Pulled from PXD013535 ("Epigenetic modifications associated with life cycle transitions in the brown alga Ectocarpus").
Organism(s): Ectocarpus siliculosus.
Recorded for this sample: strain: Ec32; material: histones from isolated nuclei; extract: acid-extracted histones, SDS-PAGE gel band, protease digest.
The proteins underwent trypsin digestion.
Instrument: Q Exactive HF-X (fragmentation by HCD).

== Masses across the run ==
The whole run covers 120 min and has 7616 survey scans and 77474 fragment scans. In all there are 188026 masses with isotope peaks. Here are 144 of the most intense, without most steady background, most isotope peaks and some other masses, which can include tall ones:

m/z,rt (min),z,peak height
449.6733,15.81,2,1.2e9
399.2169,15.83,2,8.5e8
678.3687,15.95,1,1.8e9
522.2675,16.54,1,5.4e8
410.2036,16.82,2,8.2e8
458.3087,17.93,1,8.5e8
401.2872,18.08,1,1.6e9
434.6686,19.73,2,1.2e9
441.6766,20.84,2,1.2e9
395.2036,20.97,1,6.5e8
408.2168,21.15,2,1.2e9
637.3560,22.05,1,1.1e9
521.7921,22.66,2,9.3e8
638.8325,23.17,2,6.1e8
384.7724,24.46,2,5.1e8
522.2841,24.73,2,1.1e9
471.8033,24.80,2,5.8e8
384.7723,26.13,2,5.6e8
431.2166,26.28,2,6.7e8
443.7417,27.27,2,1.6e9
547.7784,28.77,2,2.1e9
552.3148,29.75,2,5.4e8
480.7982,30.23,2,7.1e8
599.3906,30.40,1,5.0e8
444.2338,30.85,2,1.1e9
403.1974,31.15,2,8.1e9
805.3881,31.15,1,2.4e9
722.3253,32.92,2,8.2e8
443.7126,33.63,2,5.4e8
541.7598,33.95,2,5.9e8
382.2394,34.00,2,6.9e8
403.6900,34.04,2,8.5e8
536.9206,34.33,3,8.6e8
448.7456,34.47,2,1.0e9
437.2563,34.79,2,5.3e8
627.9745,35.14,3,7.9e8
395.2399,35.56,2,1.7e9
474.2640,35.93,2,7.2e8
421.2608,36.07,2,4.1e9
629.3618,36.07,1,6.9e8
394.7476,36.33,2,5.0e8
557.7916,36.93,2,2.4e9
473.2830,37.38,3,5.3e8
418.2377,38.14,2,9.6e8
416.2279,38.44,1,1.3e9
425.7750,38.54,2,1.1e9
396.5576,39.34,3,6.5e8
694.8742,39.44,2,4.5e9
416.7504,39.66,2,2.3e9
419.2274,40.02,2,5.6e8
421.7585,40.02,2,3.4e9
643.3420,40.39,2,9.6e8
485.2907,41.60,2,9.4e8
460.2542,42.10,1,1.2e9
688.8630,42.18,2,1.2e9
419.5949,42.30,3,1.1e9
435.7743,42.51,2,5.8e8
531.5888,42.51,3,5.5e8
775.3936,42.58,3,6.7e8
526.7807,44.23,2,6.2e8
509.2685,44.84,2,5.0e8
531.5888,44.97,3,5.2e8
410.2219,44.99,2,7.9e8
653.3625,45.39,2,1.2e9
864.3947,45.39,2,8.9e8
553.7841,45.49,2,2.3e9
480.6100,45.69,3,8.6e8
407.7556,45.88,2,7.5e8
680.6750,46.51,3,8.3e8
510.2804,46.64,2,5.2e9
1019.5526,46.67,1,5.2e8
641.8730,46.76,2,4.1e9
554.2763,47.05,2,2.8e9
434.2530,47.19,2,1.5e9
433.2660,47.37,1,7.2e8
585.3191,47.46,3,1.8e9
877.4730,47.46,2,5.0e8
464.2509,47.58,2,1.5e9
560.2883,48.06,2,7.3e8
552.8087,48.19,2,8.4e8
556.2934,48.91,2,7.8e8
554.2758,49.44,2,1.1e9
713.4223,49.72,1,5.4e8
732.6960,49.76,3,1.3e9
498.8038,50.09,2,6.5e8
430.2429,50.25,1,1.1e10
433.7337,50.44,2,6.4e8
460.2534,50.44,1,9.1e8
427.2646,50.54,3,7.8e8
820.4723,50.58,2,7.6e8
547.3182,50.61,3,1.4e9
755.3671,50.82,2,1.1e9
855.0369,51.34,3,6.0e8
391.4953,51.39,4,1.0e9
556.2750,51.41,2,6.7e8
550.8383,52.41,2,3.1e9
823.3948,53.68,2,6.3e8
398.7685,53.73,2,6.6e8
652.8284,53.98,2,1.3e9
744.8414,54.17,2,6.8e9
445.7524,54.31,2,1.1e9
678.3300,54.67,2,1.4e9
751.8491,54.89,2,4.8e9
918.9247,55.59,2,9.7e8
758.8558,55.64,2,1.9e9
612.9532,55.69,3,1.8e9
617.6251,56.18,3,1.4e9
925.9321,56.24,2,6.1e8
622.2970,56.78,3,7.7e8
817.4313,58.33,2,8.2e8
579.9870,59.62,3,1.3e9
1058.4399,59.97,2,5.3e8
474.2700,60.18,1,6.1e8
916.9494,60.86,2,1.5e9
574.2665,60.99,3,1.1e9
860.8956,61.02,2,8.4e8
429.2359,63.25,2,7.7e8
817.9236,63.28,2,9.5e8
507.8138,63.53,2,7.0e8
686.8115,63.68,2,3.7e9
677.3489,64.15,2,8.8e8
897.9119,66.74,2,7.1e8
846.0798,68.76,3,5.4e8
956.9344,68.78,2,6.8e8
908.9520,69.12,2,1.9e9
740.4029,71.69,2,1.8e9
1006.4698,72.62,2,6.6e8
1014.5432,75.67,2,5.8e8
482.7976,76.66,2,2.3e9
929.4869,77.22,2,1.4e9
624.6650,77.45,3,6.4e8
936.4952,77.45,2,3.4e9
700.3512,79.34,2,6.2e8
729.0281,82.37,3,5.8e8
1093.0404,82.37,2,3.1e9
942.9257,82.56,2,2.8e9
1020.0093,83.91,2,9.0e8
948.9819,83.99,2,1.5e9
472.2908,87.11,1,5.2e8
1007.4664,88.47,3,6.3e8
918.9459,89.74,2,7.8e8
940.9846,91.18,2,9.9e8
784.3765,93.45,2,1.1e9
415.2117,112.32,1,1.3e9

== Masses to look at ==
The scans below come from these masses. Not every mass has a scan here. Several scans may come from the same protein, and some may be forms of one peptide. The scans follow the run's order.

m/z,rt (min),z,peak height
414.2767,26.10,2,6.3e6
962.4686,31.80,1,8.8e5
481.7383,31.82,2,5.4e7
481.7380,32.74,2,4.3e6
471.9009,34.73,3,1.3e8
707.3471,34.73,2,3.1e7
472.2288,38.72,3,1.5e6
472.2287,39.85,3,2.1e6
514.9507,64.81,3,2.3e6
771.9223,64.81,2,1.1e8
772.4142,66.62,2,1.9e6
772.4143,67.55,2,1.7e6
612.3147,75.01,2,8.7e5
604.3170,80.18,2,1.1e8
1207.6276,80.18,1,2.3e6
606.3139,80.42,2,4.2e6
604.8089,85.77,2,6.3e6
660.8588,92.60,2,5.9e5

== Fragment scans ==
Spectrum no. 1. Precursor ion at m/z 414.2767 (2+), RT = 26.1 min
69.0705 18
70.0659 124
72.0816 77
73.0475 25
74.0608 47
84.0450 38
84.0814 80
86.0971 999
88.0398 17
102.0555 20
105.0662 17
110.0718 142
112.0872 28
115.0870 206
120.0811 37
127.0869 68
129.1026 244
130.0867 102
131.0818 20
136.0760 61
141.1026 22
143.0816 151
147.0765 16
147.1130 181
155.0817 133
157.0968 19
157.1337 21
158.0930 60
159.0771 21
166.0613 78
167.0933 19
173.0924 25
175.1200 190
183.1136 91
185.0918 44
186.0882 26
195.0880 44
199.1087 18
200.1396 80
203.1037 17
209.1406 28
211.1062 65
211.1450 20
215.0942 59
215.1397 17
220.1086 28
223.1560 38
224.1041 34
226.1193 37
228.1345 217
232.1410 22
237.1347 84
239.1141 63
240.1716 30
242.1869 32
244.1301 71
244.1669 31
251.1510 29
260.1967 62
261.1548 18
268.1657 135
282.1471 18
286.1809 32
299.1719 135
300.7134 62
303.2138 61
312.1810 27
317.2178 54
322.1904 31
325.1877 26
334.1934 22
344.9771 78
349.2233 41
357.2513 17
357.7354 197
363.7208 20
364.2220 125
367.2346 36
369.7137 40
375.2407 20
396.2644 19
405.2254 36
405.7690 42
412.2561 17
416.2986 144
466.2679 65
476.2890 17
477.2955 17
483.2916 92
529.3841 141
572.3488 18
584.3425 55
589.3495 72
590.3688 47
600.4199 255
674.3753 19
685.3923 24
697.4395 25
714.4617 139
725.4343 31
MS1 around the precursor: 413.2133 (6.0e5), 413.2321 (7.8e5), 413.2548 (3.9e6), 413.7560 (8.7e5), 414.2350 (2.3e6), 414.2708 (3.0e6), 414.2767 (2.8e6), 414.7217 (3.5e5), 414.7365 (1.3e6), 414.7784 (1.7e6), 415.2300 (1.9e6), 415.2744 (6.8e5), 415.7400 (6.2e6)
Peak identities: 175.1200 y1 +R | 303.2138 y2 +K | 416.2986 y3 +I | 529.3841 y4 +L | 600.4199 y5 +A | 300.7134 y5^2 | 714.4617 y6 +N | 357.7354 y6^2 | 228.1345 b2 +IN | 299.1719 b3 +A | 412.2561 b4 +L | 158.0930 y1-17 | 697.4395 y6-17 | 349.2233 y6-17^2 | 211.1062 b2-17 | 282.1471 b3-17 | 200.1396 a2 | 186.0882 int(NA) | 242.1869 int(IK) | 84.0814 Imm-K-17 | 86.0971 Imm-L/I | 112.0872 Imm-R-17
Putative peptide: INALIKR
ID confidence: highly likely
From: 60S ribosomal protein L7 (Esi_0103_0025, D8LCF0)

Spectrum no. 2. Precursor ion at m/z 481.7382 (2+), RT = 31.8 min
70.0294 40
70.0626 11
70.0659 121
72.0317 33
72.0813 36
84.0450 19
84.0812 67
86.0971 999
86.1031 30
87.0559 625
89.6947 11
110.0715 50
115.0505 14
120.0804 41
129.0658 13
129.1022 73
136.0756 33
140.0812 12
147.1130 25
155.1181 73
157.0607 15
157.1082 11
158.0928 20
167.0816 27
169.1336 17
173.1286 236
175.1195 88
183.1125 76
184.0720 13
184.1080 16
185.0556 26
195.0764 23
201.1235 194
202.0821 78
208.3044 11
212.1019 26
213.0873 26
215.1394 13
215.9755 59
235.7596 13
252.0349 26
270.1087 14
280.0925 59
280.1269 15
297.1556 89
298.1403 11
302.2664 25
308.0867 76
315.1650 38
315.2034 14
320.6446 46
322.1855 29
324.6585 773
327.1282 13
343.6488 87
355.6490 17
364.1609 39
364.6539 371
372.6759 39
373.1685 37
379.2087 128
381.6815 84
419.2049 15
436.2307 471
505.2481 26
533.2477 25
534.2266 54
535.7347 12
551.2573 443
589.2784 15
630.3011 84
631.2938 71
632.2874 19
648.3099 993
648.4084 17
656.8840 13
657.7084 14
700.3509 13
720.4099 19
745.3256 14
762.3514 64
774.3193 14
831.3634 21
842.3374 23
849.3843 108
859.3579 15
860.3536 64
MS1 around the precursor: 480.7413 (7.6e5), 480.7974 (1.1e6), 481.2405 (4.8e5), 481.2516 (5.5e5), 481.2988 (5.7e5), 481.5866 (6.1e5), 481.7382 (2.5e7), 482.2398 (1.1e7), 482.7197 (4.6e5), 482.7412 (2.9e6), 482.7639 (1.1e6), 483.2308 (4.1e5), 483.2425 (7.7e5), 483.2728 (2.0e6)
Peak identities: 175.1195 y1 +R | 322.1855 y2 +F | 379.2087 y3 +G | 436.2307 y4 +G | 551.2573 y5 +N[Deamidated] | 648.3099 y6 +P | 324.6585 y6^2 | 762.3514 y7 +N | 381.6815 y7^2 | 849.3843 y8 +S | 201.1235 b2 +LS | 315.1650 b3 +N | 157.1082 y1-18 | 158.0928 y1-17 | 419.2049 y4-17 | 534.2266 y5-17 | 745.3256 y7-17 | 373.1685 y7-17^2 | 183.1125 b2-18 | 297.1556 b3-18 | 298.1403 b3-17 | 173.1286 a2 | 115.0505 int(GG) | 184.0720 int(SN-18) | 184.1080 int(NP-28) | 202.0821 int(SN) | 212.1019 int(NP) | 213.0873 int(PN[Deamidated]) | 270.1087 int(PN[Deamidated]G) | 327.1282 int(NPN[Deamidated]) | 70.0659 Imm-P | 86.0971 Imm-L/I | 87.0559 Imm-N | 120.0804 Imm-F
Putative peptide: LSNPN[Deamidated]GGFR
ID confidence: almost certain
From: 60S ribosomal protein L7 (Esi_0103_0025, D8LCF0)

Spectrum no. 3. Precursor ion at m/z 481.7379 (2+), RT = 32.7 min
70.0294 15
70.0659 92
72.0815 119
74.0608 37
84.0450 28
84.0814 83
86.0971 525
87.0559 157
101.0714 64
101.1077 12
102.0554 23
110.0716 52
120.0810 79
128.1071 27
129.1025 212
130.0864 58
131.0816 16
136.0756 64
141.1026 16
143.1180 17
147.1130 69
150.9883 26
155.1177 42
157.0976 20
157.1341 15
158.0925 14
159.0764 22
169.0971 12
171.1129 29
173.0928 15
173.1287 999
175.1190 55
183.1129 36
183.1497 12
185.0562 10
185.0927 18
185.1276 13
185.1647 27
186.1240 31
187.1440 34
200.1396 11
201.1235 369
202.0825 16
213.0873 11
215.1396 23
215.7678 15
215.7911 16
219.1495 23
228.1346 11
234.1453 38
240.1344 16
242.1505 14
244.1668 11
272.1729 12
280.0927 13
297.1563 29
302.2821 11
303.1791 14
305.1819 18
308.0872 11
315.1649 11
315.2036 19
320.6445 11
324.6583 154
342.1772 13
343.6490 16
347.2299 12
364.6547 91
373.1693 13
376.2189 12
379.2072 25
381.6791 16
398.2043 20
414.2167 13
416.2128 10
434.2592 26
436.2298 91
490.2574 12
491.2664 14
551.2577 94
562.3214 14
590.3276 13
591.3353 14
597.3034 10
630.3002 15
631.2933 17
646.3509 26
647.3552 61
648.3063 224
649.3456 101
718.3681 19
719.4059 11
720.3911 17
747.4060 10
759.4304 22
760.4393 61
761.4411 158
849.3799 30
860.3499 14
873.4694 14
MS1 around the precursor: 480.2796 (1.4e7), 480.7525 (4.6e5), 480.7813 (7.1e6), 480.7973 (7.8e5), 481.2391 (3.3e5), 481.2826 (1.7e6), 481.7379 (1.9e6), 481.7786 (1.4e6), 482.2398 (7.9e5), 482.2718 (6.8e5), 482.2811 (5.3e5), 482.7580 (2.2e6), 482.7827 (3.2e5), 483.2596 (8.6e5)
The same precursor as scan 2. Shared peaks include scan 2's y1, y3, y4, y5, y6, y6^2, y7^2 and y8.
Peak identities: 175.1190 y1 +R | 379.2072 y3 +GF | 436.2298 y4 +G | 551.2577 y5 +N[Deamidated] | 648.3063 y6 +P | 324.6583 y6^2 | 381.6791 y7^2 +N | 849.3799 y8 +S | 201.1235 b2 +LS | 315.1649 b3 +N | 158.0925 y1-17 | 373.1693 y7-17^2 | 183.1129 b2-18 | 297.1563 b3-18 | 173.1287 a2 | 185.0927 int(PN[Deamidated]-28) | 202.0825 int(SN) | 213.0873 int(PN[Deamidated]) | 70.0659 Imm-P | 86.0971 Imm-L/I | 87.0559 Imm-N | 120.0810 Imm-F
Putative peptide: LSNPN[Deamidated]GGFR
ID confidence: almost certain
From: 60S ribosomal protein L7 (Esi_0103_0025, D8LCF0)

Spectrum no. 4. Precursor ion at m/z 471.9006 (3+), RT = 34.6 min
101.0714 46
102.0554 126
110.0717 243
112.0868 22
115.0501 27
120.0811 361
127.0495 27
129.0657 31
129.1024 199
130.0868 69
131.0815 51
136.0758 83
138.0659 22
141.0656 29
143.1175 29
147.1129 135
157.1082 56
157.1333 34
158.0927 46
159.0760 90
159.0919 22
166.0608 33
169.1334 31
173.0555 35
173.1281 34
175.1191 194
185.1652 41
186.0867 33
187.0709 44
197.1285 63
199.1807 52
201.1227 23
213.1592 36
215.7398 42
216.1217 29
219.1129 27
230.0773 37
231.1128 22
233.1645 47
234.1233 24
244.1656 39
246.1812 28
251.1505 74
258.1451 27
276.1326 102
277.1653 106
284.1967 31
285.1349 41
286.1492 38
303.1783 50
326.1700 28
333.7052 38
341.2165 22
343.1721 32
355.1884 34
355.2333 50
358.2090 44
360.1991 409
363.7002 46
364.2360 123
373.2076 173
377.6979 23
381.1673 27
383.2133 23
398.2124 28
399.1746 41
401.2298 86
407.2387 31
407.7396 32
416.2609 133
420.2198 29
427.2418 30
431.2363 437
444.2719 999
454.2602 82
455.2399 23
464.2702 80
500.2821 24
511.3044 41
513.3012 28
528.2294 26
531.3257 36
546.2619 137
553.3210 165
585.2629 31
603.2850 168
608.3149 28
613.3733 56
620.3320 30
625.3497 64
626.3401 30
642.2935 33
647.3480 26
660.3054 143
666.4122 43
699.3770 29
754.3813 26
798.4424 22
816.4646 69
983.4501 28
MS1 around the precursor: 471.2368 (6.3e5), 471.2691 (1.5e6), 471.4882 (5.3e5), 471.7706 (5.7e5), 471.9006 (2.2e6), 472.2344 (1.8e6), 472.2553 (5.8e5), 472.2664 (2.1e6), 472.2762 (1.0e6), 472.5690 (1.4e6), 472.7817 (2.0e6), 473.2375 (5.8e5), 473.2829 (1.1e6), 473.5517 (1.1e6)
Peak identities: 175.1191 y1 +R | 303.1783 y2 +Q | 360.1991 y3 +G | 431.2363 y4 +A | 216.1217 y4^2 | 546.2619 y5 +D | 603.2850 y6 +G | 660.3054 y7 +G | 364.2360 b3 +LLH | 511.3044 b4 +F | 625.3497 b5 +N | 754.3813 b6 +E | 377.6979 b6^2 | 983.4501 b9 +GGD | 157.1082 y1-18 | 158.0927 y1-17 | 286.1492 y2-17 | 343.1721 y3-17 | 642.2935 y7-18 | 608.3149 b5-17 | 199.1807 a2 | 230.0773 int(GGD) | 399.1746 int(HFN) | 101.0714 Imm-Q | 102.0554 Imm-E | 110.0717 Imm-H | 112.0868 Imm-R-17 | 120.0811 Imm-F
Putative peptide: LLHFNEGGDAGQR
ID confidence: almost certain
From: 60S ribosomal protein L7 (Esi_0103_0025, D8LCF0)

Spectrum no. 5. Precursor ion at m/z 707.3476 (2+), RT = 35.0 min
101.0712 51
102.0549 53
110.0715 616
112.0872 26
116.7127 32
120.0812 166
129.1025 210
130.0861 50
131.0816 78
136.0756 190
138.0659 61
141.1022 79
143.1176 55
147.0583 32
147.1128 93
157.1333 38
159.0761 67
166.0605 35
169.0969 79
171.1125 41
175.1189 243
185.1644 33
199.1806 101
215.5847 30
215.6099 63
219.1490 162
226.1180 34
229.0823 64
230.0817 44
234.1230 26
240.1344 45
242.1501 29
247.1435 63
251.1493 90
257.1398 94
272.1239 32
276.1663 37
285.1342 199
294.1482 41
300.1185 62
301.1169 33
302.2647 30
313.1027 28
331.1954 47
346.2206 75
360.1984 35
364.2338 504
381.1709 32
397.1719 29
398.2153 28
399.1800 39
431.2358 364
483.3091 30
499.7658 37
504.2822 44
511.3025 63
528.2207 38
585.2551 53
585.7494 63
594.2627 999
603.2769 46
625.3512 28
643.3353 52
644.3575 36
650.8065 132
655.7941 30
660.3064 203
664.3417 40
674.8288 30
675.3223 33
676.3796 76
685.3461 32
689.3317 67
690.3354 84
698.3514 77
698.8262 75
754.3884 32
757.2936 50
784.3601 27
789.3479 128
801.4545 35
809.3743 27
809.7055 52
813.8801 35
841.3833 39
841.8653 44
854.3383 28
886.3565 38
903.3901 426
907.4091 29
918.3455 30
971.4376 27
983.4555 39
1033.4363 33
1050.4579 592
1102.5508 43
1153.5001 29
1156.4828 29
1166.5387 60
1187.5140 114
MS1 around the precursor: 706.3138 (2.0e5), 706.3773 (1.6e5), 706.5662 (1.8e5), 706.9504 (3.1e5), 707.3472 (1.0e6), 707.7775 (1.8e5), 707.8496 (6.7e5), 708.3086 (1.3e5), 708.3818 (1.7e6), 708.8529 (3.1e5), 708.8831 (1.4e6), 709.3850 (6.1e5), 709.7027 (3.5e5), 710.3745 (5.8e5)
The same neutral mass as scan 4, in a different charge state and at about the same time. Shared peaks include that scan's b4, b5, b6, b9, y1, y3, y4 and y7.
Peak identities: 175.1189 y1 +R | 360.1984 y3 +GQ | 431.2358 y4 +A | 660.3064 y7 +GGD | 789.3479 y8 +E | 903.3901 y9 +N | 1050.4579 y10 +F | 1187.5140 y11 +H | 594.2627 y11^2 | 650.8065 y12^2 +L | 364.2338 b3 +LLH | 511.3025 b4 +F | 625.3512 b5 +N | 754.3884 b6 +E | 983.4555 b9 +GGD | 886.3565 y9-17 | 1033.4363 y10-17 | 585.2551 y11-18^2 | 585.7494 y11-17^2 | 346.2206 b3-18 | 199.1806 a2 | 483.3091 a4 | 698.8262 precursor-17^2 | 251.1493 int(LH) | 257.1398 int(HF-28) | 285.1342 int(HF) | 398.2153 int(LHF) | 399.1800 int(HFN) | 528.2207 int(HFNE) | 101.0712 Imm-Q | 102.0549 Imm-E | 110.0715 Imm-H | 112.0872 Imm-R-17 | 120.0812 Imm-F
Putative peptide: LLHFNEGGDAGQR
ID confidence: almost certain
From: 60S ribosomal protein L7 (Esi_0103_0025, D8LCF0)

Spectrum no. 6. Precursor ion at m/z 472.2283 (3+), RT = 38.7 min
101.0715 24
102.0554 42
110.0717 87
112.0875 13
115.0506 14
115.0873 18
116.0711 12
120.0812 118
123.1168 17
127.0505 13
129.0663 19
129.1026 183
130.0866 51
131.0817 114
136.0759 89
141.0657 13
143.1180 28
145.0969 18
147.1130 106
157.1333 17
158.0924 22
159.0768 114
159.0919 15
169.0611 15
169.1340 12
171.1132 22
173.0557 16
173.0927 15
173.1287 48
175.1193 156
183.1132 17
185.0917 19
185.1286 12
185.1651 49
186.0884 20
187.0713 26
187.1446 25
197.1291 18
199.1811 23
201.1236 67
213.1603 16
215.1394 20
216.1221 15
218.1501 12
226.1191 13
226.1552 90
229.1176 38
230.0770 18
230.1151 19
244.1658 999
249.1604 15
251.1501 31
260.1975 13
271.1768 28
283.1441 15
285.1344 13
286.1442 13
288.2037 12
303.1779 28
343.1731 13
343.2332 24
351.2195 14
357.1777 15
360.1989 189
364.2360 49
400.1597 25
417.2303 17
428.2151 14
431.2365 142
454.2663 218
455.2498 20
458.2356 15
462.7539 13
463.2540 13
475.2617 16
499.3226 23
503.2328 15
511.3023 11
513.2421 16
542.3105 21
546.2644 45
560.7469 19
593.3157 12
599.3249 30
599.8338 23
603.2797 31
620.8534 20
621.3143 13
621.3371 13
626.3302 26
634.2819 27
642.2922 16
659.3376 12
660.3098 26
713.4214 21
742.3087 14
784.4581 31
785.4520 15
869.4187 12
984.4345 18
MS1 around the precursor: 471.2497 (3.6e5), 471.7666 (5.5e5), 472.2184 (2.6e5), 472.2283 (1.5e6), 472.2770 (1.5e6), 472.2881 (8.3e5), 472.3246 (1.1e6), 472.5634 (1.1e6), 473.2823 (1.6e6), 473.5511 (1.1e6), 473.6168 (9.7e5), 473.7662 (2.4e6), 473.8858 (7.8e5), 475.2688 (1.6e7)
Relative to scan 5, this peptide measures about 0.98 Da heavier. The peaks in common include that scan's b3, b4, y1, y3, y4 and y7. Shifted by that mass: scan 5's b5 to 626.3302, b9 to 984.4345.
Peak identities: 175.1193 y1 +R | 303.1779 y2 +Q | 360.1989 y3 +G | 431.2365 y4 +A | 216.1221 y4^2 | 546.2644 y5 +D | 603.2797 y6 +G | 660.3098 y7 +G | 364.2360 b3 +LLH | 511.3023 b4 +F | 626.3302 b5 +N[Deamidated] | 869.4187 b8 +EGG | 984.4345 b9 +D | 158.0924 y1-17 | 343.1731 y3-17 | 642.2922 y7-18 | 199.1811 a2 | 230.0770 int(GGD) | 400.1597 int(HFN[Deamidated]) | 101.0715 Imm-Q | 102.0554 Imm-E | 110.0717 Imm-H | 112.0875 Imm-R-17 | 120.0812 Imm-F
Putative peptide: LLHFN[Deamidated]EGGDAGQR
ID confidence: almost certain
From: 60S ribosomal protein L7 (Esi_0103_0025, D8LCF0)

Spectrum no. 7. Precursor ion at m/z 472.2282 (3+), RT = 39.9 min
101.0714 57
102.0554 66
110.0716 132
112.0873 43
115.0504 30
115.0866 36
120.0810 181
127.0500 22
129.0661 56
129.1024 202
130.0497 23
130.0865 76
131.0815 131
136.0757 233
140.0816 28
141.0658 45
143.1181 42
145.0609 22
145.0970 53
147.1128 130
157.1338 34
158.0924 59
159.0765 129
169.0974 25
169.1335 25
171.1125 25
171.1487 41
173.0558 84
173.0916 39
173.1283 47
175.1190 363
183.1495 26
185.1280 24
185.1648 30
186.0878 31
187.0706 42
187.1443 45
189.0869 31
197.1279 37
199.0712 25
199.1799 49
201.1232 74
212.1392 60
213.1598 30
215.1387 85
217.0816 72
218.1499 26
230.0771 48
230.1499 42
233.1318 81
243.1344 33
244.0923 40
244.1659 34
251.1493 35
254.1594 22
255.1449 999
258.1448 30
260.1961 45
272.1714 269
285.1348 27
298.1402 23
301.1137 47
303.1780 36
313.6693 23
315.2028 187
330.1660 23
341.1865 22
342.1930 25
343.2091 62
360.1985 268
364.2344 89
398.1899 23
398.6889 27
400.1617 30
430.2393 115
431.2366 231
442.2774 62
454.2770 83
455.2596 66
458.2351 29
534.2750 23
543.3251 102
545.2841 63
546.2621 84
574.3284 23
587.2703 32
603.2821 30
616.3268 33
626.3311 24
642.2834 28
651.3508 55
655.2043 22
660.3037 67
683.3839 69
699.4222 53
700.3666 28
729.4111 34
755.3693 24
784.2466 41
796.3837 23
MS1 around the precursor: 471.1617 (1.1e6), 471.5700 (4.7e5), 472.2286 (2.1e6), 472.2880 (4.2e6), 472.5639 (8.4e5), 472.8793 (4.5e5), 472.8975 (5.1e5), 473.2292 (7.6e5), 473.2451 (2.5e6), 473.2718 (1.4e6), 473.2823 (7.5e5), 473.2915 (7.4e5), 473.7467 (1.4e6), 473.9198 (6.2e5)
Same precursor as scan 6. The peaks in common include scan 6's b5, y1, y2, y3, y4, y5, y6 and y7.
Peak identities: 175.1190 y1 +R | 303.1780 y2 +Q | 360.1985 y3 +G | 431.2366 y4 +A | 546.2621 y5 +D | 603.2821 y6 +G | 660.3037 y7 +G | 364.2344 b3 +LLH | 626.3311 b5 +FN[Deamidated] | 313.6693 b5^2 | 755.3693 b6 +E | 158.0924 y1-17 | 398.1899 b7-17^2 | 199.1799 a2 | 230.0771 int(GGD) | 244.0923 int(EGG) | 301.1137 int(GGDA) | 400.1617 int(HFN[Deamidated]) | 101.0714 Imm-Q | 102.0554 Imm-E | 110.0716 Imm-H | 112.0873 Imm-R-17 | 120.0810 Imm-F
Putative peptide: LLHFN[Deamidated]EGGDAGQR
ID confidence: almost certain
From: 60S ribosomal protein L7 (Esi_0103_0025, D8LCF0)

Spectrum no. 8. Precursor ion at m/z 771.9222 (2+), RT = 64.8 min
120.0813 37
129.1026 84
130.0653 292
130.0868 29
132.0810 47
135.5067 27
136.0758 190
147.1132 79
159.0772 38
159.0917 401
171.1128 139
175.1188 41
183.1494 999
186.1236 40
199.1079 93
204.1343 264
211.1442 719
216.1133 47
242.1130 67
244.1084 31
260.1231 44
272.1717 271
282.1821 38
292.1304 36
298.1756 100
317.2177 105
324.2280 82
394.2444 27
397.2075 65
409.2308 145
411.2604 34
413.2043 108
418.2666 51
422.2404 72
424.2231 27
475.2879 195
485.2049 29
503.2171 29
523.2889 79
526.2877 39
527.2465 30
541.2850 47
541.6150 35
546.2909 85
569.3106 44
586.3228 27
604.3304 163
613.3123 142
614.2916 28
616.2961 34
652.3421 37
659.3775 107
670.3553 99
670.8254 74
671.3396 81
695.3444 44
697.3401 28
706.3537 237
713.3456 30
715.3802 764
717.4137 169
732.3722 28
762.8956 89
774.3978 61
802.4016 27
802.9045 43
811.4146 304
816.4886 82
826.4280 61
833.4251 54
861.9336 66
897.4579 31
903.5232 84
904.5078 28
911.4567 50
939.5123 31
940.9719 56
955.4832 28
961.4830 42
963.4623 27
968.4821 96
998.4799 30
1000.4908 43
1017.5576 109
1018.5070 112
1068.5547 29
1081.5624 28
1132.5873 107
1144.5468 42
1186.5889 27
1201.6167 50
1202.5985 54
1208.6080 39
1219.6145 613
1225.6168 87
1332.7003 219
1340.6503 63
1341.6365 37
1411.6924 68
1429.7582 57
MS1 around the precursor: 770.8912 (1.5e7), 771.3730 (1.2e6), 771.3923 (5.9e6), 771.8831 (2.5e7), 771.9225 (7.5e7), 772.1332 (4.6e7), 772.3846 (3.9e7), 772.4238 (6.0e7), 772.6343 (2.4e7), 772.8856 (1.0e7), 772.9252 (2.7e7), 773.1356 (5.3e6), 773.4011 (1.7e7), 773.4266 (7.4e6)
Peak identities: 147.1132 y1 +K | 204.1343 y2 +G | 317.2177 y3 +L | 418.2666 y4 +T | 475.2879 y5 +G | 604.3304 y6 +E | 717.4137 y7 +I | 816.4886 y8 +V | 903.5232 y9 +S | 1017.5576 y10 +N | 1132.5873 y11 +D | 1219.6145 y12 +S | 1332.7003 y13 +I | 1429.7582 y14 +P | 715.3802 y14^2 | 211.1442 b2 +IP | 324.2280 b3 +I | 411.2604 b4 +S | 526.2877 b5 +D | 826.4280 b8 +NSV | 939.5123 b9 +I | 1068.5547 b10 +E | 129.1026 y1-18 | 130.0868 y1-17 | 186.1236 y2-18 | 586.3228 y6-18 | 1201.6167 y12-18 | 1202.5985 y12-17 | 1208.6080 b12-18 | 183.1494 a2 | 159.0772 int(GT) | 171.1128 int(LG) | 298.1756 int(PIS) | 413.2043 int(PISD) | 527.2465 int(PISDN)
Putative peptide: IPISDNSVIEGTLGK
ID confidence: almost certain
From: 60S ribosomal protein L7 (Esi_0103_0025, D8LCF0)

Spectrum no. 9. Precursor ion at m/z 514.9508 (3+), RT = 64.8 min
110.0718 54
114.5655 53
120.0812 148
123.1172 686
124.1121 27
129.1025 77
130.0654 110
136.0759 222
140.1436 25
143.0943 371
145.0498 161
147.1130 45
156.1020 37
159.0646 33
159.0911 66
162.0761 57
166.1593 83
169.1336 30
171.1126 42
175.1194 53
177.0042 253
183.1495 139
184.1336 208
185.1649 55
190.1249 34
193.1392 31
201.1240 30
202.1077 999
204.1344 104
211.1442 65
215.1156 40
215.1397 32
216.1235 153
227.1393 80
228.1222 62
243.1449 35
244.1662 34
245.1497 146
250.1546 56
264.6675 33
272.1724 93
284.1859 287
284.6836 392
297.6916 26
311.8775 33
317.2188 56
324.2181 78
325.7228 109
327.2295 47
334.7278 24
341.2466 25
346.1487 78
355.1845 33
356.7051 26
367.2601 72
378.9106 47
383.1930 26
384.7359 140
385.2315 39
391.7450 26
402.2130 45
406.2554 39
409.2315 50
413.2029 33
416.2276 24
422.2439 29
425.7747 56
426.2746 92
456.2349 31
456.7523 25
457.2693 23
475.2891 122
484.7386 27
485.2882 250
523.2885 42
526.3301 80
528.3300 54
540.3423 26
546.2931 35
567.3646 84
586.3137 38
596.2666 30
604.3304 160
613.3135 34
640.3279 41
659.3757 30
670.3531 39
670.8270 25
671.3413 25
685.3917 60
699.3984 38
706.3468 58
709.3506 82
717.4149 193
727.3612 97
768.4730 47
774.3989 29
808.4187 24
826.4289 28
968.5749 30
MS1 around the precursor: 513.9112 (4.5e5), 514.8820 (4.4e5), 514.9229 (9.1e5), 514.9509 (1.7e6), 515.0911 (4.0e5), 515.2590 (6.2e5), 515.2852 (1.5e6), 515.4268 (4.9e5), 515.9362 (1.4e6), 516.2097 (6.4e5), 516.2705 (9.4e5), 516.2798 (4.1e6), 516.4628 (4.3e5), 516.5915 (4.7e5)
Same neutral mass as scan 8, in a different charge state and at about the same time. Recurring here: scan 8's b2, b8, y1, y2, y3, y5, y6 and y7.
Peak identities: 147.1130 y1 +K | 204.1344 y2 +G | 317.2188 y3 +L | 475.2891 y5 +GT | 604.3304 y6 +E | 717.4149 y7 +I | 211.1442 b2 +IP | 640.3279 b6 | 727.3612 b7 +S | 826.4289 b8 +V | 129.1025 y1-18 | 201.1240 y4-17^2 | 586.3137 y6-18 | 699.3984 y7-18 | 709.3506 b7-18 | 808.4187 b8-18 | 183.1495 a2
Putative peptide: IPISDNSVIEGTLGK
ID confidence: highly likely
From: 60S ribosomal protein L7 (Esi_0103_0025, D8LCF0)

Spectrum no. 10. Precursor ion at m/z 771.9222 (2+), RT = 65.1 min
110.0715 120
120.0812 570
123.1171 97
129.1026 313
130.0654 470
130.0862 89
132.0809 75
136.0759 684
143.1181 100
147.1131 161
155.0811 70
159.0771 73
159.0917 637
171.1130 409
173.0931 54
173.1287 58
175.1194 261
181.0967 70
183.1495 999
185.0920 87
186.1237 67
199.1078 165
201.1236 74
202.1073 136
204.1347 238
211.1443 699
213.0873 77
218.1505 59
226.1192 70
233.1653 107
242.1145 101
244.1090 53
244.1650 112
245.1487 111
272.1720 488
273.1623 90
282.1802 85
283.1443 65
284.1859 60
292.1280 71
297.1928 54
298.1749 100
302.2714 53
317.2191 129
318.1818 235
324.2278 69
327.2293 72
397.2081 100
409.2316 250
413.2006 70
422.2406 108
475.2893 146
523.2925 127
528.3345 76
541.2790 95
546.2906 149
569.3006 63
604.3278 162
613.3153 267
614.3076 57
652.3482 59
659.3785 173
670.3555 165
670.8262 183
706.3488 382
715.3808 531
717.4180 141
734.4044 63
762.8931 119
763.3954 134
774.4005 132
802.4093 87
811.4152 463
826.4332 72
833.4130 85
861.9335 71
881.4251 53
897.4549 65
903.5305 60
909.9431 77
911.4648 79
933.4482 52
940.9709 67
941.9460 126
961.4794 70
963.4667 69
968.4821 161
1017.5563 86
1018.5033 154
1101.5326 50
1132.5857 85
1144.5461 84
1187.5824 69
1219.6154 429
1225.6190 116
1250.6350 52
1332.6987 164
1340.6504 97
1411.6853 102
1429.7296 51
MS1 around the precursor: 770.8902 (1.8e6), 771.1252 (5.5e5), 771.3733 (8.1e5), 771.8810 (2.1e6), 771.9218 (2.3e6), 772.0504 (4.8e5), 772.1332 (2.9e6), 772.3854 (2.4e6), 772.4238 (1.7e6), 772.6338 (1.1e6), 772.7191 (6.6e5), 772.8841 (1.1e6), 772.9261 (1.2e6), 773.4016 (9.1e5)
The same precursor as scan 8 and at about the same time. Shared peaks include scan 8's y5, y6, y7, y10, y11, y12, y13 and y14^2.
Peak identities: 147.1131 y1 +K | 204.1347 y2 +G | 317.2191 y3 +L | 475.2893 y5 +GT | 604.3278 y6 +E | 717.4180 y7 +I | 1017.5563 y10 +NSV | 1132.5857 y11 +D | 1219.6154 y12 +S | 1332.6987 y13 +I | 715.3808 y14^2 +P | 211.1443 b2 +IP | 324.2278 b3 +I | 826.4332 b8 | 129.1026 y1-18 | 130.0862 y1-17 | 186.1237 y2-18 | 183.1495 a2 | 298.1749 int(PIS) | 413.2006 int(PISD)
Putative peptide: IPISDNSVIEGTLGK
ID confidence: almost certain
From: 60S ribosomal protein L7 (Esi_0103_0025, D8LCF0)

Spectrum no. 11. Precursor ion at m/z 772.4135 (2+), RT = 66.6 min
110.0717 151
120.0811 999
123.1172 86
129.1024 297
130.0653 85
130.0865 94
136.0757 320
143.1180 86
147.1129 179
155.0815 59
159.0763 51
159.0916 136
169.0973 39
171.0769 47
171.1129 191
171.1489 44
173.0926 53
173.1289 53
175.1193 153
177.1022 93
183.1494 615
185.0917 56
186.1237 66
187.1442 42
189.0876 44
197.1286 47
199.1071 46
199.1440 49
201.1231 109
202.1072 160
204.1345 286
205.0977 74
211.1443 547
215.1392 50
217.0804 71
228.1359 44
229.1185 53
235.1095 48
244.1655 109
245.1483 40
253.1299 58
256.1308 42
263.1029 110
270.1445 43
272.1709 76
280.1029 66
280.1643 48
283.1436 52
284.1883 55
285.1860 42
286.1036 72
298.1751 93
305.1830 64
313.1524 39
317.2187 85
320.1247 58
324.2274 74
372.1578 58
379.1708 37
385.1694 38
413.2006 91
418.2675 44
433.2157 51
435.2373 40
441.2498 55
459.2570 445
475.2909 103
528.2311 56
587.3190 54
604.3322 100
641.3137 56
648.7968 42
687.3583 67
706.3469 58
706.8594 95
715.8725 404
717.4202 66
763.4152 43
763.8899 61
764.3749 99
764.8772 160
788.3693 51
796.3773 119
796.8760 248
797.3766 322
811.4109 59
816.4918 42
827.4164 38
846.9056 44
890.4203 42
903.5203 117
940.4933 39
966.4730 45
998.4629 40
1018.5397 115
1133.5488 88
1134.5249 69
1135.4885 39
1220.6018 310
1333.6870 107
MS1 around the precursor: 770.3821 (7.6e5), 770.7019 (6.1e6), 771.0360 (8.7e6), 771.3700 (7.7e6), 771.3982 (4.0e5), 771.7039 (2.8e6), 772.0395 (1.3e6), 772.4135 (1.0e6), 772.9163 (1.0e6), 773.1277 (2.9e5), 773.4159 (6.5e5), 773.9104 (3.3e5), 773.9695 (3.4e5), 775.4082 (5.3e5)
Compared with scan 9, the neutral mass is about 0.98 Da heavier. Recurring here: scan 9's b2, y1, y2, y3, y5, y6 and y7. Shifted by that mass: that scan's b6 to 641.3137, b8 to 827.4164.
Peak identities: 147.1129 y1 +K | 204.1345 y2 +G | 317.2187 y3 +L | 418.2675 y4 +T | 475.2909 y5 +G | 604.3322 y6 +E | 717.4202 y7 +I | 816.4918 y8 +V | 903.5203 y9 +S | 1018.5397 y10 +N[Deamidated] | 1220.6018 y12 +SD | 1333.6870 y13 +I | 715.8725 y14^2 +P | 211.1443 b2 +IP | 324.2274 b3 +I | 641.3137 b6 +SDN[Deamidated] | 827.4164 b8 +SV | 940.4933 b9 +I | 129.1024 y1-18 | 130.0865 y1-17 | 186.1237 y2-18 | 706.8594 y14-18^2 | 183.1494 a2 | 763.4152 precursor-18^2 | 763.8899 precursor-17^2 | 280.1643 int(PIS-18) | 298.1751 int(PIS) | 413.2006 int(PISD) | 528.2311 int(PISDN[Deamidated])
Putative peptide: IPISDN[Deamidated]SVIEGTLGK
ID confidence: almost certain
From: 60S ribosomal protein L7 (Esi_0103_0025, D8LCF0)

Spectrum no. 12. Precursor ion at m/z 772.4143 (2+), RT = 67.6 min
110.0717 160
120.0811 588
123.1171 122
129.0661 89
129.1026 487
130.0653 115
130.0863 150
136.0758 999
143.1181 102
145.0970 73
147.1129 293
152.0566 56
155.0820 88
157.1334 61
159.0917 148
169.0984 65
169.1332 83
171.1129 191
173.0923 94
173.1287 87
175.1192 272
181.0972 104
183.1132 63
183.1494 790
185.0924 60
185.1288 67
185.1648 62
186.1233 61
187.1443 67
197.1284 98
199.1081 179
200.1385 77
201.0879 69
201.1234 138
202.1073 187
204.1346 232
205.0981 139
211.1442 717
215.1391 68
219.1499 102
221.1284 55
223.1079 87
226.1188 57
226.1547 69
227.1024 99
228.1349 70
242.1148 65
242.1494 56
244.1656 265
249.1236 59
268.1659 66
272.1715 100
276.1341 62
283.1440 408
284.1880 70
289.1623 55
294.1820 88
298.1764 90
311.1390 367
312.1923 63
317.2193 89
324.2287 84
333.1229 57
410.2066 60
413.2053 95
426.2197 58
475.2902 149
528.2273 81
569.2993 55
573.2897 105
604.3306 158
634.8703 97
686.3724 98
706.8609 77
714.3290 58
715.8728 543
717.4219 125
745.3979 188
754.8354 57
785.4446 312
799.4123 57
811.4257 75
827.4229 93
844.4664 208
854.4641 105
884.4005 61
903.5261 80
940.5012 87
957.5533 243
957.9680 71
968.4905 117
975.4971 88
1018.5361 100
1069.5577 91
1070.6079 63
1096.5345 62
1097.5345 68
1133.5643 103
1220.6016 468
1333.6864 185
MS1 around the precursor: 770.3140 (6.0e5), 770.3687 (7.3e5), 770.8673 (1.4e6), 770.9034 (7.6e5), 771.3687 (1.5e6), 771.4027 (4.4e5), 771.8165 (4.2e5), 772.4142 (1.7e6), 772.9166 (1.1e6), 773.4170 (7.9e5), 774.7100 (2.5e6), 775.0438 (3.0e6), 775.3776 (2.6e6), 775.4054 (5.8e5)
The same precursor as scan 11. Recurring here: scan 11's y3, y5, y6, y7, y10, y12, y13 and y14^2.
Peak identities: 147.1129 y1 +K | 204.1346 y2 +G | 317.2193 y3 +L | 475.2902 y5 +GT | 604.3306 y6 +E | 717.4219 y7 +I | 1018.5361 y10 +N[Deamidated]SV | 1133.5643 y11 +D | 1220.6016 y12 +S | 1333.6864 y13 +I | 715.8728 y14^2 +P | 211.1442 b2 +IP | 324.2287 b3 +I | 827.4229 b8 | 940.5012 b9 +I | 129.1026 y1-18 | 130.0863 y1-17 | 186.1233 y2-18 | 706.8609 y14-18^2 | 183.1494 a2 | 298.1764 int(PIS) | 413.2053 int(PISD) | 528.2273 int(PISDN[Deamidated])
Putative peptide: IPISDN[Deamidated]SVIEGTLGK
ID confidence: almost certain
From: 60S ribosomal protein L7 (Esi_0103_0025, D8LCF0)

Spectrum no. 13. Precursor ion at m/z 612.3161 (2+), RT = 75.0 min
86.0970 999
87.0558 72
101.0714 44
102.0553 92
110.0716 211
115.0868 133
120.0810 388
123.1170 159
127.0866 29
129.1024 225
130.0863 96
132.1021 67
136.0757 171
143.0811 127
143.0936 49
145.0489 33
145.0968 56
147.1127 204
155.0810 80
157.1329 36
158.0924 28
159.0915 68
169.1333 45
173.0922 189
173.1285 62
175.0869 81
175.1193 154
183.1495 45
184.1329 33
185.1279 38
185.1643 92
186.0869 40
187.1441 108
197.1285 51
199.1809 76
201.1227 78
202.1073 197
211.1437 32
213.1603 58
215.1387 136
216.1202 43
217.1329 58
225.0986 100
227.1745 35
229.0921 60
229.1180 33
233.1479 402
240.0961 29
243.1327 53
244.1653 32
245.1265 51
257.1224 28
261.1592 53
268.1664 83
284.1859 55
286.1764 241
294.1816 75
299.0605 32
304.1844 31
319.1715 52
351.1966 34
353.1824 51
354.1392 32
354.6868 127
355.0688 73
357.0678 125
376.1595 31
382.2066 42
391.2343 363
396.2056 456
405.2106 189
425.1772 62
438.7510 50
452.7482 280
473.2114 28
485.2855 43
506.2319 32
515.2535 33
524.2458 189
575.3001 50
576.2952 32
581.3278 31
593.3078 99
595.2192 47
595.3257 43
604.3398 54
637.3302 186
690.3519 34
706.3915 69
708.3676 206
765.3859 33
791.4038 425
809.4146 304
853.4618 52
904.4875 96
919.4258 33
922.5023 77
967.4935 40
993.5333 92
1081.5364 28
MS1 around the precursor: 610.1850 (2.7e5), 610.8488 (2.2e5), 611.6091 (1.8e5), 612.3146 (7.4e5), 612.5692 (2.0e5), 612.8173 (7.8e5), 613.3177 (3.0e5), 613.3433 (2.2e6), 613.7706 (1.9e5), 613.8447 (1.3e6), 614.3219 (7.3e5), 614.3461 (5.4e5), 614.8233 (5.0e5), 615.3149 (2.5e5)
Peak identities: 147.1127 y1 +K | 294.1816 y2 +F | 391.2343 y3 +P | 593.3078 y4 +W[Oxidation] | 706.3915 y5 +L | 853.4618 y6 +F | 967.4935 y7 +N | 1081.5364 y8 +N | 143.0811 b2 +AA | 257.1224 b3 +N | 129.1024 y1-18 | 130.0863 y1-17 | 575.3001 y4-18 | 240.0961 b3-17 | 354.1392 b4-17 | 115.0868 a2 | 376.1595 int(NNF) | 86.0970 Imm-L/I | 87.0558 Imm-N | 120.0810 Imm-F | 159.0915 Imm-W
Putative peptide: AANNFLW[Oxidation]PFK
ID confidence: more likely than not
From: 60S ribosomal protein L7 (Esi_0103_0025, D8LCF0), if the peptide is right

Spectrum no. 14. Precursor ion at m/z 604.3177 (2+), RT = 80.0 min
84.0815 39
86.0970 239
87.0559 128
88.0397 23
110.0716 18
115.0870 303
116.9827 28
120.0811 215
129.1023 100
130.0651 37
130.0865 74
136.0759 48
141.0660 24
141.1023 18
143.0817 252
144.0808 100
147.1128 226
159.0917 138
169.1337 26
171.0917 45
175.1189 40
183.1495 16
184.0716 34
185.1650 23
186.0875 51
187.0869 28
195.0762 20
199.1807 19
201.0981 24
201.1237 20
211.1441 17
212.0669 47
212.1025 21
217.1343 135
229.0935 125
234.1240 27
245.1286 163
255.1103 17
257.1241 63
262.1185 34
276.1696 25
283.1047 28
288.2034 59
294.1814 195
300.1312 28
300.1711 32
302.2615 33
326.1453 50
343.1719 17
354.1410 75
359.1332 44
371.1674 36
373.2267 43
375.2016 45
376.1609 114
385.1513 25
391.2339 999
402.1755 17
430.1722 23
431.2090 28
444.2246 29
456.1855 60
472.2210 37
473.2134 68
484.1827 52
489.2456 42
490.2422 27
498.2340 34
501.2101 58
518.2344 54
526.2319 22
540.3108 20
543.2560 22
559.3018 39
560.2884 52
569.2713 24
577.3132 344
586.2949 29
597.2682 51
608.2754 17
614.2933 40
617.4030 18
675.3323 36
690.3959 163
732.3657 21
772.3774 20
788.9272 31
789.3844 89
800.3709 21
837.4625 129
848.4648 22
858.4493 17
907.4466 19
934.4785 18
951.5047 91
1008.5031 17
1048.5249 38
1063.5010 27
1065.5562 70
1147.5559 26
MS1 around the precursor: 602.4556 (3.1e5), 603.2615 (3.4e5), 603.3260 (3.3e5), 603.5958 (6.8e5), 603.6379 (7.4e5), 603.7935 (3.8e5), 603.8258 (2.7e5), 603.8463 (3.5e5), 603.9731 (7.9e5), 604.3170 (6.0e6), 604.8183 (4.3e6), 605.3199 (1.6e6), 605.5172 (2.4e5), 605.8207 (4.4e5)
Peak identities: 147.1128 y1 +K | 294.1814 y2 +F | 391.2339 y3 +P | 577.3132 y4 +W | 690.3959 y5 +L | 837.4625 y6 +F | 951.5047 y7 +N | 1065.5562 y8 +N | 143.0817 b2 +AA | 257.1241 b3 +N | 371.1674 b4 +N | 518.2344 b5 +F | 129.1023 y1-18 | 130.0865 y1-17 | 276.1696 y2-18 | 559.3018 y4-18 | 560.2884 y4-17 | 934.4785 y7-17 | 1048.5249 y8-17 | 354.1410 b4-17 | 501.2101 b5-17 | 614.2933 b6-17 | 800.3709 b7-17 | 115.0870 a2 | 343.1719 a4 | 490.2422 a5 | 186.0875 int(AN) | 201.0981 int(NN-28) | 217.1343 int(PF-28) | 229.0935 int(NN) | 234.1240 int(NF-28) | 245.1286 int(PF) | 262.1185 int(NF) | 300.1312 int(ANN) | 300.1711 int(LW) | 375.2016 int(NFL) | 376.1609 int(NNF) | 431.2090 int(WPF) | 489.2456 int(NNFL) | 84.0815 Imm-K-17 | 86.0970 Imm-L/I | 87.0559 Imm-N | 120.0811 Imm-F | 159.0917 Imm-W
Putative peptide: AANNFLWPFK
ID confidence: almost certain
From: 60S ribosomal protein L7 (Esi_0103_0025, D8LCF0)

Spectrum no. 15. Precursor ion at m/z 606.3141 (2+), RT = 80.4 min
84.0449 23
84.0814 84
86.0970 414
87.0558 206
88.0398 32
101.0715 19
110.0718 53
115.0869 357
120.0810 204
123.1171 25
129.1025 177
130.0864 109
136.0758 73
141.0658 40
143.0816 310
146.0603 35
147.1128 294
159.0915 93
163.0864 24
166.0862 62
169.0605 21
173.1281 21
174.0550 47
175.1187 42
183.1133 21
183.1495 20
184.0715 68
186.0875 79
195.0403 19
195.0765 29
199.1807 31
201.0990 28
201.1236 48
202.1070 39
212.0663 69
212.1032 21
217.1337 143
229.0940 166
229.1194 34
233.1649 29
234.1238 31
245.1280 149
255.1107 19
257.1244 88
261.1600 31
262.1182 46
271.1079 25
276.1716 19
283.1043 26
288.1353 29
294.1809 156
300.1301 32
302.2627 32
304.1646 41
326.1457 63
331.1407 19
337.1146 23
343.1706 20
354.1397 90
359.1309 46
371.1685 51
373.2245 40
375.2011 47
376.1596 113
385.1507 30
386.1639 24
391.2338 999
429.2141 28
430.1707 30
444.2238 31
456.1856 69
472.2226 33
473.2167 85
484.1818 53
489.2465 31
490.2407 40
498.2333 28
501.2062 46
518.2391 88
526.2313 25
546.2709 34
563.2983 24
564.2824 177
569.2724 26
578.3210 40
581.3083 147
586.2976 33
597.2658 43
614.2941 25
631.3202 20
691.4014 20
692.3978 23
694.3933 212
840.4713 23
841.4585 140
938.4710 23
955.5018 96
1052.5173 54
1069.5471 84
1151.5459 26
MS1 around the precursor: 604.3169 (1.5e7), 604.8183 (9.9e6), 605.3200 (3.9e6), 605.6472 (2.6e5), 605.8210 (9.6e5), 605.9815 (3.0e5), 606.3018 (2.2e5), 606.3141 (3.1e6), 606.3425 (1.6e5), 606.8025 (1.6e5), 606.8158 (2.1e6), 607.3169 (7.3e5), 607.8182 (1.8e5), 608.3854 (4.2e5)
Against scan 14, the neutral mass is about 3.99 Da heavier. The peaks in common include that scan's b2, b3, b4, b5, y1, y2 and y3. Moved by the same mass: scan 14's y4 to 581.3083, y5 to 694.3933, y6 to 841.4585, y7 to 955.5018, y8 to 1069.5471.
Peak identities: 147.1128 y1 +K | 294.1809 y2 +F | 391.2338 y3 +P | 581.3083 y4 +W[Trp->Kynurenin] | 694.3933 y5 +L | 841.4585 y6 +F | 955.5018 y7 +N | 1069.5471 y8 +N | 143.0816 b2 +AA | 257.1244 b3 +N | 371.1685 b4 +N | 518.2391 b5 +F | 631.3202 b6 +L | 129.1025 y1-18 | 130.0864 y1-17 | 276.1716 y2-18 | 373.2245 y3-18 | 563.2983 y4-18 | 564.2824 y4-17 | 938.4710 y7-17 | 1052.5173 y8-17 | 354.1397 b4-17 | 501.2062 b5-17 | 614.2941 b6-17 | 115.0869 a2 | 343.1706 a4 | 490.2407 a5 | 186.0875 int(AN) | 201.0990 int(NN-28) | 217.1337 int(PF-28) | 229.0940 int(NN) | 233.1649 int(FL-28) | 234.1238 int(NF-28) | 245.1280 int(PF) | 261.1600 int(FL) | 262.1182 int(NF) | 288.1353 int(W[Trp->Kynurenin]P) | 300.1301 int(ANN) | 304.1646 int(LW[Trp->Kynurenin]) | 375.2011 int(NFL) | 376.1596 int(NNF) | 489.2465 int(NNFL) | 84.0814 Imm-K-17 | 86.0970 Imm-L/I | 87.0558 Imm-N | 120.0810 Imm-F | 159.0915 Imm-W
Putative peptide: AANNFLW[Trp->Kynurenin]PFK
ID confidence: highly likely
From: 60S ribosomal protein L7 (Esi_0103_0025, D8LCF0)

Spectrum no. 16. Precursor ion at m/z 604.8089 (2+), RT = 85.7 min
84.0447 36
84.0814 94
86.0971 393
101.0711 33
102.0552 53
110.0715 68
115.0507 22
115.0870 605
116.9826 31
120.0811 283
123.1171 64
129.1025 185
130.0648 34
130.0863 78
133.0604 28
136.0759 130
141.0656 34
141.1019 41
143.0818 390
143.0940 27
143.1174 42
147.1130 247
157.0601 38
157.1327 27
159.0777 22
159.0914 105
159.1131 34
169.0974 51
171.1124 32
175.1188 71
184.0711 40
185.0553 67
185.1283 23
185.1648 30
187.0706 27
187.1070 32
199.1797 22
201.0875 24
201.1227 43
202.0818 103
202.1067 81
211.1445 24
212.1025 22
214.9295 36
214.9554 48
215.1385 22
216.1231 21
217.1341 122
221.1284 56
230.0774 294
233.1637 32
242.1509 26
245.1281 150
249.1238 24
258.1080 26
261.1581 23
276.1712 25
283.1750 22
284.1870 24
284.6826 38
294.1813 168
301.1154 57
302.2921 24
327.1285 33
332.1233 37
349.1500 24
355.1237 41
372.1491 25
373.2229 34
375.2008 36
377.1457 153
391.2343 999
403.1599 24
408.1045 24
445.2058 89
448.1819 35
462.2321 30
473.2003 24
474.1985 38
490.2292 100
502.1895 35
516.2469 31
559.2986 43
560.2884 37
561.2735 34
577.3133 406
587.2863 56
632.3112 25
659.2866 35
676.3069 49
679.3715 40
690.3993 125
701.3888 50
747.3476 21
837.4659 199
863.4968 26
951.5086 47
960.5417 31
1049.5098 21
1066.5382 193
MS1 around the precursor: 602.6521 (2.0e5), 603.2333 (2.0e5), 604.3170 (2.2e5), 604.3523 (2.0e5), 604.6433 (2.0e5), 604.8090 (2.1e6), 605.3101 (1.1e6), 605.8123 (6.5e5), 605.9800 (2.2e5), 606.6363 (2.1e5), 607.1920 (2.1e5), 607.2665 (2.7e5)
Against scan 14, this peptide measures about 0.98 Da heavier. The peaks in common include scan 14's b2, y1, y2, y3, y4, y5, y6 and y7. Shifted by that mass: scan 14's b3 to 258.1080, b4 to 372.1491, y8 to 1066.5382.
Peak identities: 147.1130 y1 +K | 294.1813 y2 +F | 391.2343 y3 +P | 577.3133 y4 +W | 690.3993 y5 +L | 837.4659 y6 +F | 951.5086 y7 +N | 1066.5382 y8 +N[Deamidated] | 143.0818 b2 +AA | 258.1080 b3 +N[Deamidated] | 372.1491 b4 +N | 129.1025 y1-18 | 130.0863 y1-17 | 276.1712 y2-18 | 373.2229 y3-18 | 560.2884 y4-17 | 1049.5098 y8-17 | 355.1237 b4-17 | 502.1895 b5-17 | 115.0870 a2 | 159.0777 int(AN[Deamidated]-28) | 187.0706 int(AN[Deamidated]) | 202.0818 int(N[Deamidated]N-28) | 217.1341 int(PF-28) | 230.0774 int(N[Deamidated]N) | 233.1637 int(FL-28) | 245.1281 int(PF) | 261.1581 int(FL) | 301.1154 int(AN[Deamidated]N) | 375.2008 int(NFL) | 377.1457 int(N[Deamidated]NF) | 448.1819 int(AN[Deamidated]NF) | 490.2292 int(N[Deamidated]NFL) | 84.0814 Imm-K-17 | 86.0971 Imm-L/I | 120.0811 Imm-F | 159.0914 Imm-W
Putative peptide: AAN[Deamidated]NFLWPFK
ID confidence: almost certain
From: 60S ribosomal protein L7 (Esi_0103_0025, D8LCF0)

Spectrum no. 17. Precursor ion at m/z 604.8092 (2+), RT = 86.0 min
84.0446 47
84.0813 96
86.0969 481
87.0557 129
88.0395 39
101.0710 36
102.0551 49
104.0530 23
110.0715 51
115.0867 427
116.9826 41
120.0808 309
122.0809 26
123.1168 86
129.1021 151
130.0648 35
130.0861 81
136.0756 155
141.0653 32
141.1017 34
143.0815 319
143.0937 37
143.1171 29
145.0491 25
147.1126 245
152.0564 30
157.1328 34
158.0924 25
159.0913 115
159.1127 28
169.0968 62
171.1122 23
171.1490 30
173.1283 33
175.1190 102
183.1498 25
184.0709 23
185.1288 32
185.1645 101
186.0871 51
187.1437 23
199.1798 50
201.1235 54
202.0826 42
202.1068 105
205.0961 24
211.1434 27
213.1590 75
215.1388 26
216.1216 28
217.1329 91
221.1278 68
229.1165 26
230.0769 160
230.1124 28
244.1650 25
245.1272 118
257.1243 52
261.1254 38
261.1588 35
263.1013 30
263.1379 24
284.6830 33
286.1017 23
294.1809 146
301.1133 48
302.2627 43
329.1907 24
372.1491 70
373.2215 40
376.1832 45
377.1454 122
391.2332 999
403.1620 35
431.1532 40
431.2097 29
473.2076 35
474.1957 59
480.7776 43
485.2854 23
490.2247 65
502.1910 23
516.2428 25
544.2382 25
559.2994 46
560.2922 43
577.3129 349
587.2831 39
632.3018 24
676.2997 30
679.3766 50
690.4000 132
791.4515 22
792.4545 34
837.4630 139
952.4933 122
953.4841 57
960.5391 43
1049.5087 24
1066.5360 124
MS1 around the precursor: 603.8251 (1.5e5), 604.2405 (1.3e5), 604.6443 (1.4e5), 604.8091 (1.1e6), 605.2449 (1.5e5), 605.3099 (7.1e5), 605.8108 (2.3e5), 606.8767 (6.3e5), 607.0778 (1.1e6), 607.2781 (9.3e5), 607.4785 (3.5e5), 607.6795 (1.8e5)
Same precursor as scan 16 and at about the same time. A modification may sit on another residue here, which would move the fragments between the two sites. Shared peaks include scan 16's b4, y1, y2, y3, y4, y5, y6 and y8.
Peak identities: 147.1126 y1 +K | 294.1809 y2 +F | 391.2332 y3 +P | 577.3129 y4 +W | 690.4000 y5 +L | 837.4630 y6 +F | 952.4933 y7 +N[Deamidated] | 1066.5360 y8 +N | 143.0815 b2 +AA | 257.1243 b3 +N | 372.1491 b4 +N[Deamidated] | 632.3018 b6 +FL | 129.1021 y1-18 | 130.0861 y1-17 | 373.2215 y3-18 | 559.2994 y4-18 | 560.2922 y4-17 | 1049.5087 y8-17 | 502.1910 b5-17 | 115.0867 a2 | 158.0924 int(AN-28) | 186.0871 int(AN) | 202.0826 int(NN[Deamidated]-28) | 217.1329 int(PF-28) | 230.0769 int(NN[Deamidated]) | 245.1272 int(PF) | 261.1588 int(FL) | 263.1013 int(N[Deamidated]F) | 301.1133 int(ANN[Deamidated]) | 376.1832 int(N[Deamidated]FL) | 377.1454 int(NN[Deamidated]F) | 431.2097 int(WPF) | 84.0813 Imm-K-17 | 86.0969 Imm-L/I | 87.0557 Imm-N | 120.0808 Imm-F | 159.0913 Imm-W
Putative peptide: AANN[Deamidated]FLWPFK
ID confidence: almost certain
From: 60S ribosomal protein L7 (Esi_0103_0025, D8LCF0)

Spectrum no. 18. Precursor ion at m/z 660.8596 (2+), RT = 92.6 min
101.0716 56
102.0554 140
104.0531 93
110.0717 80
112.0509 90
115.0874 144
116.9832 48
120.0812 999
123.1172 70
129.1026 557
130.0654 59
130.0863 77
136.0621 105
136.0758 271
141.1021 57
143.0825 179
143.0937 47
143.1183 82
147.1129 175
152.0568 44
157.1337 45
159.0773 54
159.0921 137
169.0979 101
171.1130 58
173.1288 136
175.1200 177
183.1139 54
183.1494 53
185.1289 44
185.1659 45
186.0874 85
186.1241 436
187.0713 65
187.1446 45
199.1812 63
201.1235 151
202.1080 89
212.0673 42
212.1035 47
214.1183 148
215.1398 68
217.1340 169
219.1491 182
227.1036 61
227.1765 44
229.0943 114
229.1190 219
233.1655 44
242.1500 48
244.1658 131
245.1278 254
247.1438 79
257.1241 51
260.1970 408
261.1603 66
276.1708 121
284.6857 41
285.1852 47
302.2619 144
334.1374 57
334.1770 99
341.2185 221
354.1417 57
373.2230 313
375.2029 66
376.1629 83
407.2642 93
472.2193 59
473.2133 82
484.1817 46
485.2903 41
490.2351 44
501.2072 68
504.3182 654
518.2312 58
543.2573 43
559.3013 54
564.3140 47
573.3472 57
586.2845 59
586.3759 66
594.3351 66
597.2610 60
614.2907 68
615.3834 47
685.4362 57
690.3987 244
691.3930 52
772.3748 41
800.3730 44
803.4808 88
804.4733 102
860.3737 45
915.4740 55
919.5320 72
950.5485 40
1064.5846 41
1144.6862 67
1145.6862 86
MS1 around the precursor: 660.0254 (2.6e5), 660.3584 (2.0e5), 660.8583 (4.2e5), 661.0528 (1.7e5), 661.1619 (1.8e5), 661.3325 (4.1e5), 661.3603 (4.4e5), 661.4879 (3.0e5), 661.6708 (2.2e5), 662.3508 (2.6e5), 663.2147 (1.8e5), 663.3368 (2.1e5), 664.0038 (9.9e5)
Compared with scan 14, the neutral mass is about 113.08 Da heavier. Recurring here: scan 14's b2, b3 and b5. Shifted by that mass: that scan's y1 to 260.1970 (y2 here), y2 to 407.2642 (y3 here), y3 to 504.3182 (y4 here), y4 to 690.3987 (y5 here), y5 to 803.4808 (y6 here).
Peak identities: 260.1970 y2 +KL | 407.2642 y3 +F | 504.3182 y4 +P | 690.3987 y5 +W | 803.4808 y6 +L | 950.5485 y7 +F | 1064.5846 y8 +N | 143.0825 b2 +AA | 257.1241 b3 +N | 518.2312 b5 +NF | 354.1417 b4-17 | 501.2072 b5-17 | 614.2907 b6-17 | 800.3730 b7-17 | 115.0874 a2 | 373.2230 int(PFK) | 375.2029 int(NFL) | 376.1629 int(NNF) | 559.3013 int(WPFK) | 120.0812 Imm-F | 159.0921 Imm-W
Putative peptide: AANNFLWPFKL
ID confidence: almost certain
From: 60S ribosomal protein L7 (Esi_0103_0025, D8LCF0)

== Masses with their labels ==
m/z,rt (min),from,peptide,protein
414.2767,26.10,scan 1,INALIKR,60S ribosomal protein L7 (D8LCF0)
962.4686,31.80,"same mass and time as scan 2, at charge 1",LSNPN[Deamidated]GGFR,60S ribosomal protein L7 (D8LCF0)
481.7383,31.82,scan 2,LSNPN[Deamidated]GGFR,60S ribosomal protein L7 (D8LCF0)
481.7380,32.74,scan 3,LSNPN[Deamidated]GGFR,60S ribosomal protein L7 (D8LCF0)
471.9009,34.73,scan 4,LLHFNEGGDAGQR,60S ribosomal protein L7 (D8LCF0)
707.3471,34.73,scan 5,LLHFNEGGDAGQR,60S ribosomal protein L7 (D8LCF0)
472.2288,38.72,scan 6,LLHFN[Deamidated]EGGDAGQR,60S ribosomal protein L7 (D8LCF0)
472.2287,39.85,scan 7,LLHFN[Deamidated]EGGDAGQR,60S ribosomal protein L7 (D8LCF0)
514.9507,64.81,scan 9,IPISDNSVIEGTLGK,60S ribosomal protein L7 (D8LCF0)
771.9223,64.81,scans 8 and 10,IPISDNSVIEGTLGK,60S ribosomal protein L7 (D8LCF0)
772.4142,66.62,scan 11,IPISDN[Deamidated]SVIEGTLGK,60S ribosomal protein L7 (D8LCF0)
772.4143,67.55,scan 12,IPISDN[Deamidated]SVIEGTLGK,60S ribosomal protein L7 (D8LCF0)
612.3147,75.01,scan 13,AANNFLW[Oxidation]PFK (uncertain),"60S ribosomal protein L7 (D8LCF0), if the peptide is right"
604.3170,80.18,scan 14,AANNFLWPFK,60S ribosomal protein L7 (D8LCF0)
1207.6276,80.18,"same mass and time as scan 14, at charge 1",AANNFLWPFK,60S ribosomal protein L7 (D8LCF0)
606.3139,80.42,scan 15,AANNFLW[Trp->Kynurenin]PFK,60S ribosomal protein L7 (D8LCF0)
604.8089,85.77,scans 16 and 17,AAN[Deamidated]NFLWPFK,60S ribosomal protein L7 (D8LCF0)
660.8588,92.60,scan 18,AANNFLWPFKL,60S ribosomal protein L7 (D8LCF0)

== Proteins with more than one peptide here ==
- Scans 1, 2, 3, 4, 5, 6, 7, 8, 9, 10, 11, 12, 14, 15, 16, 17 and 18: 6 peptides of 60S ribosomal protein L7 (Esi_0103_0025, D8LCF0). These scans cover residues 166-180, 202-220, 223-235 and 239-245 of its 247 residues. Scan 13 may belong here too.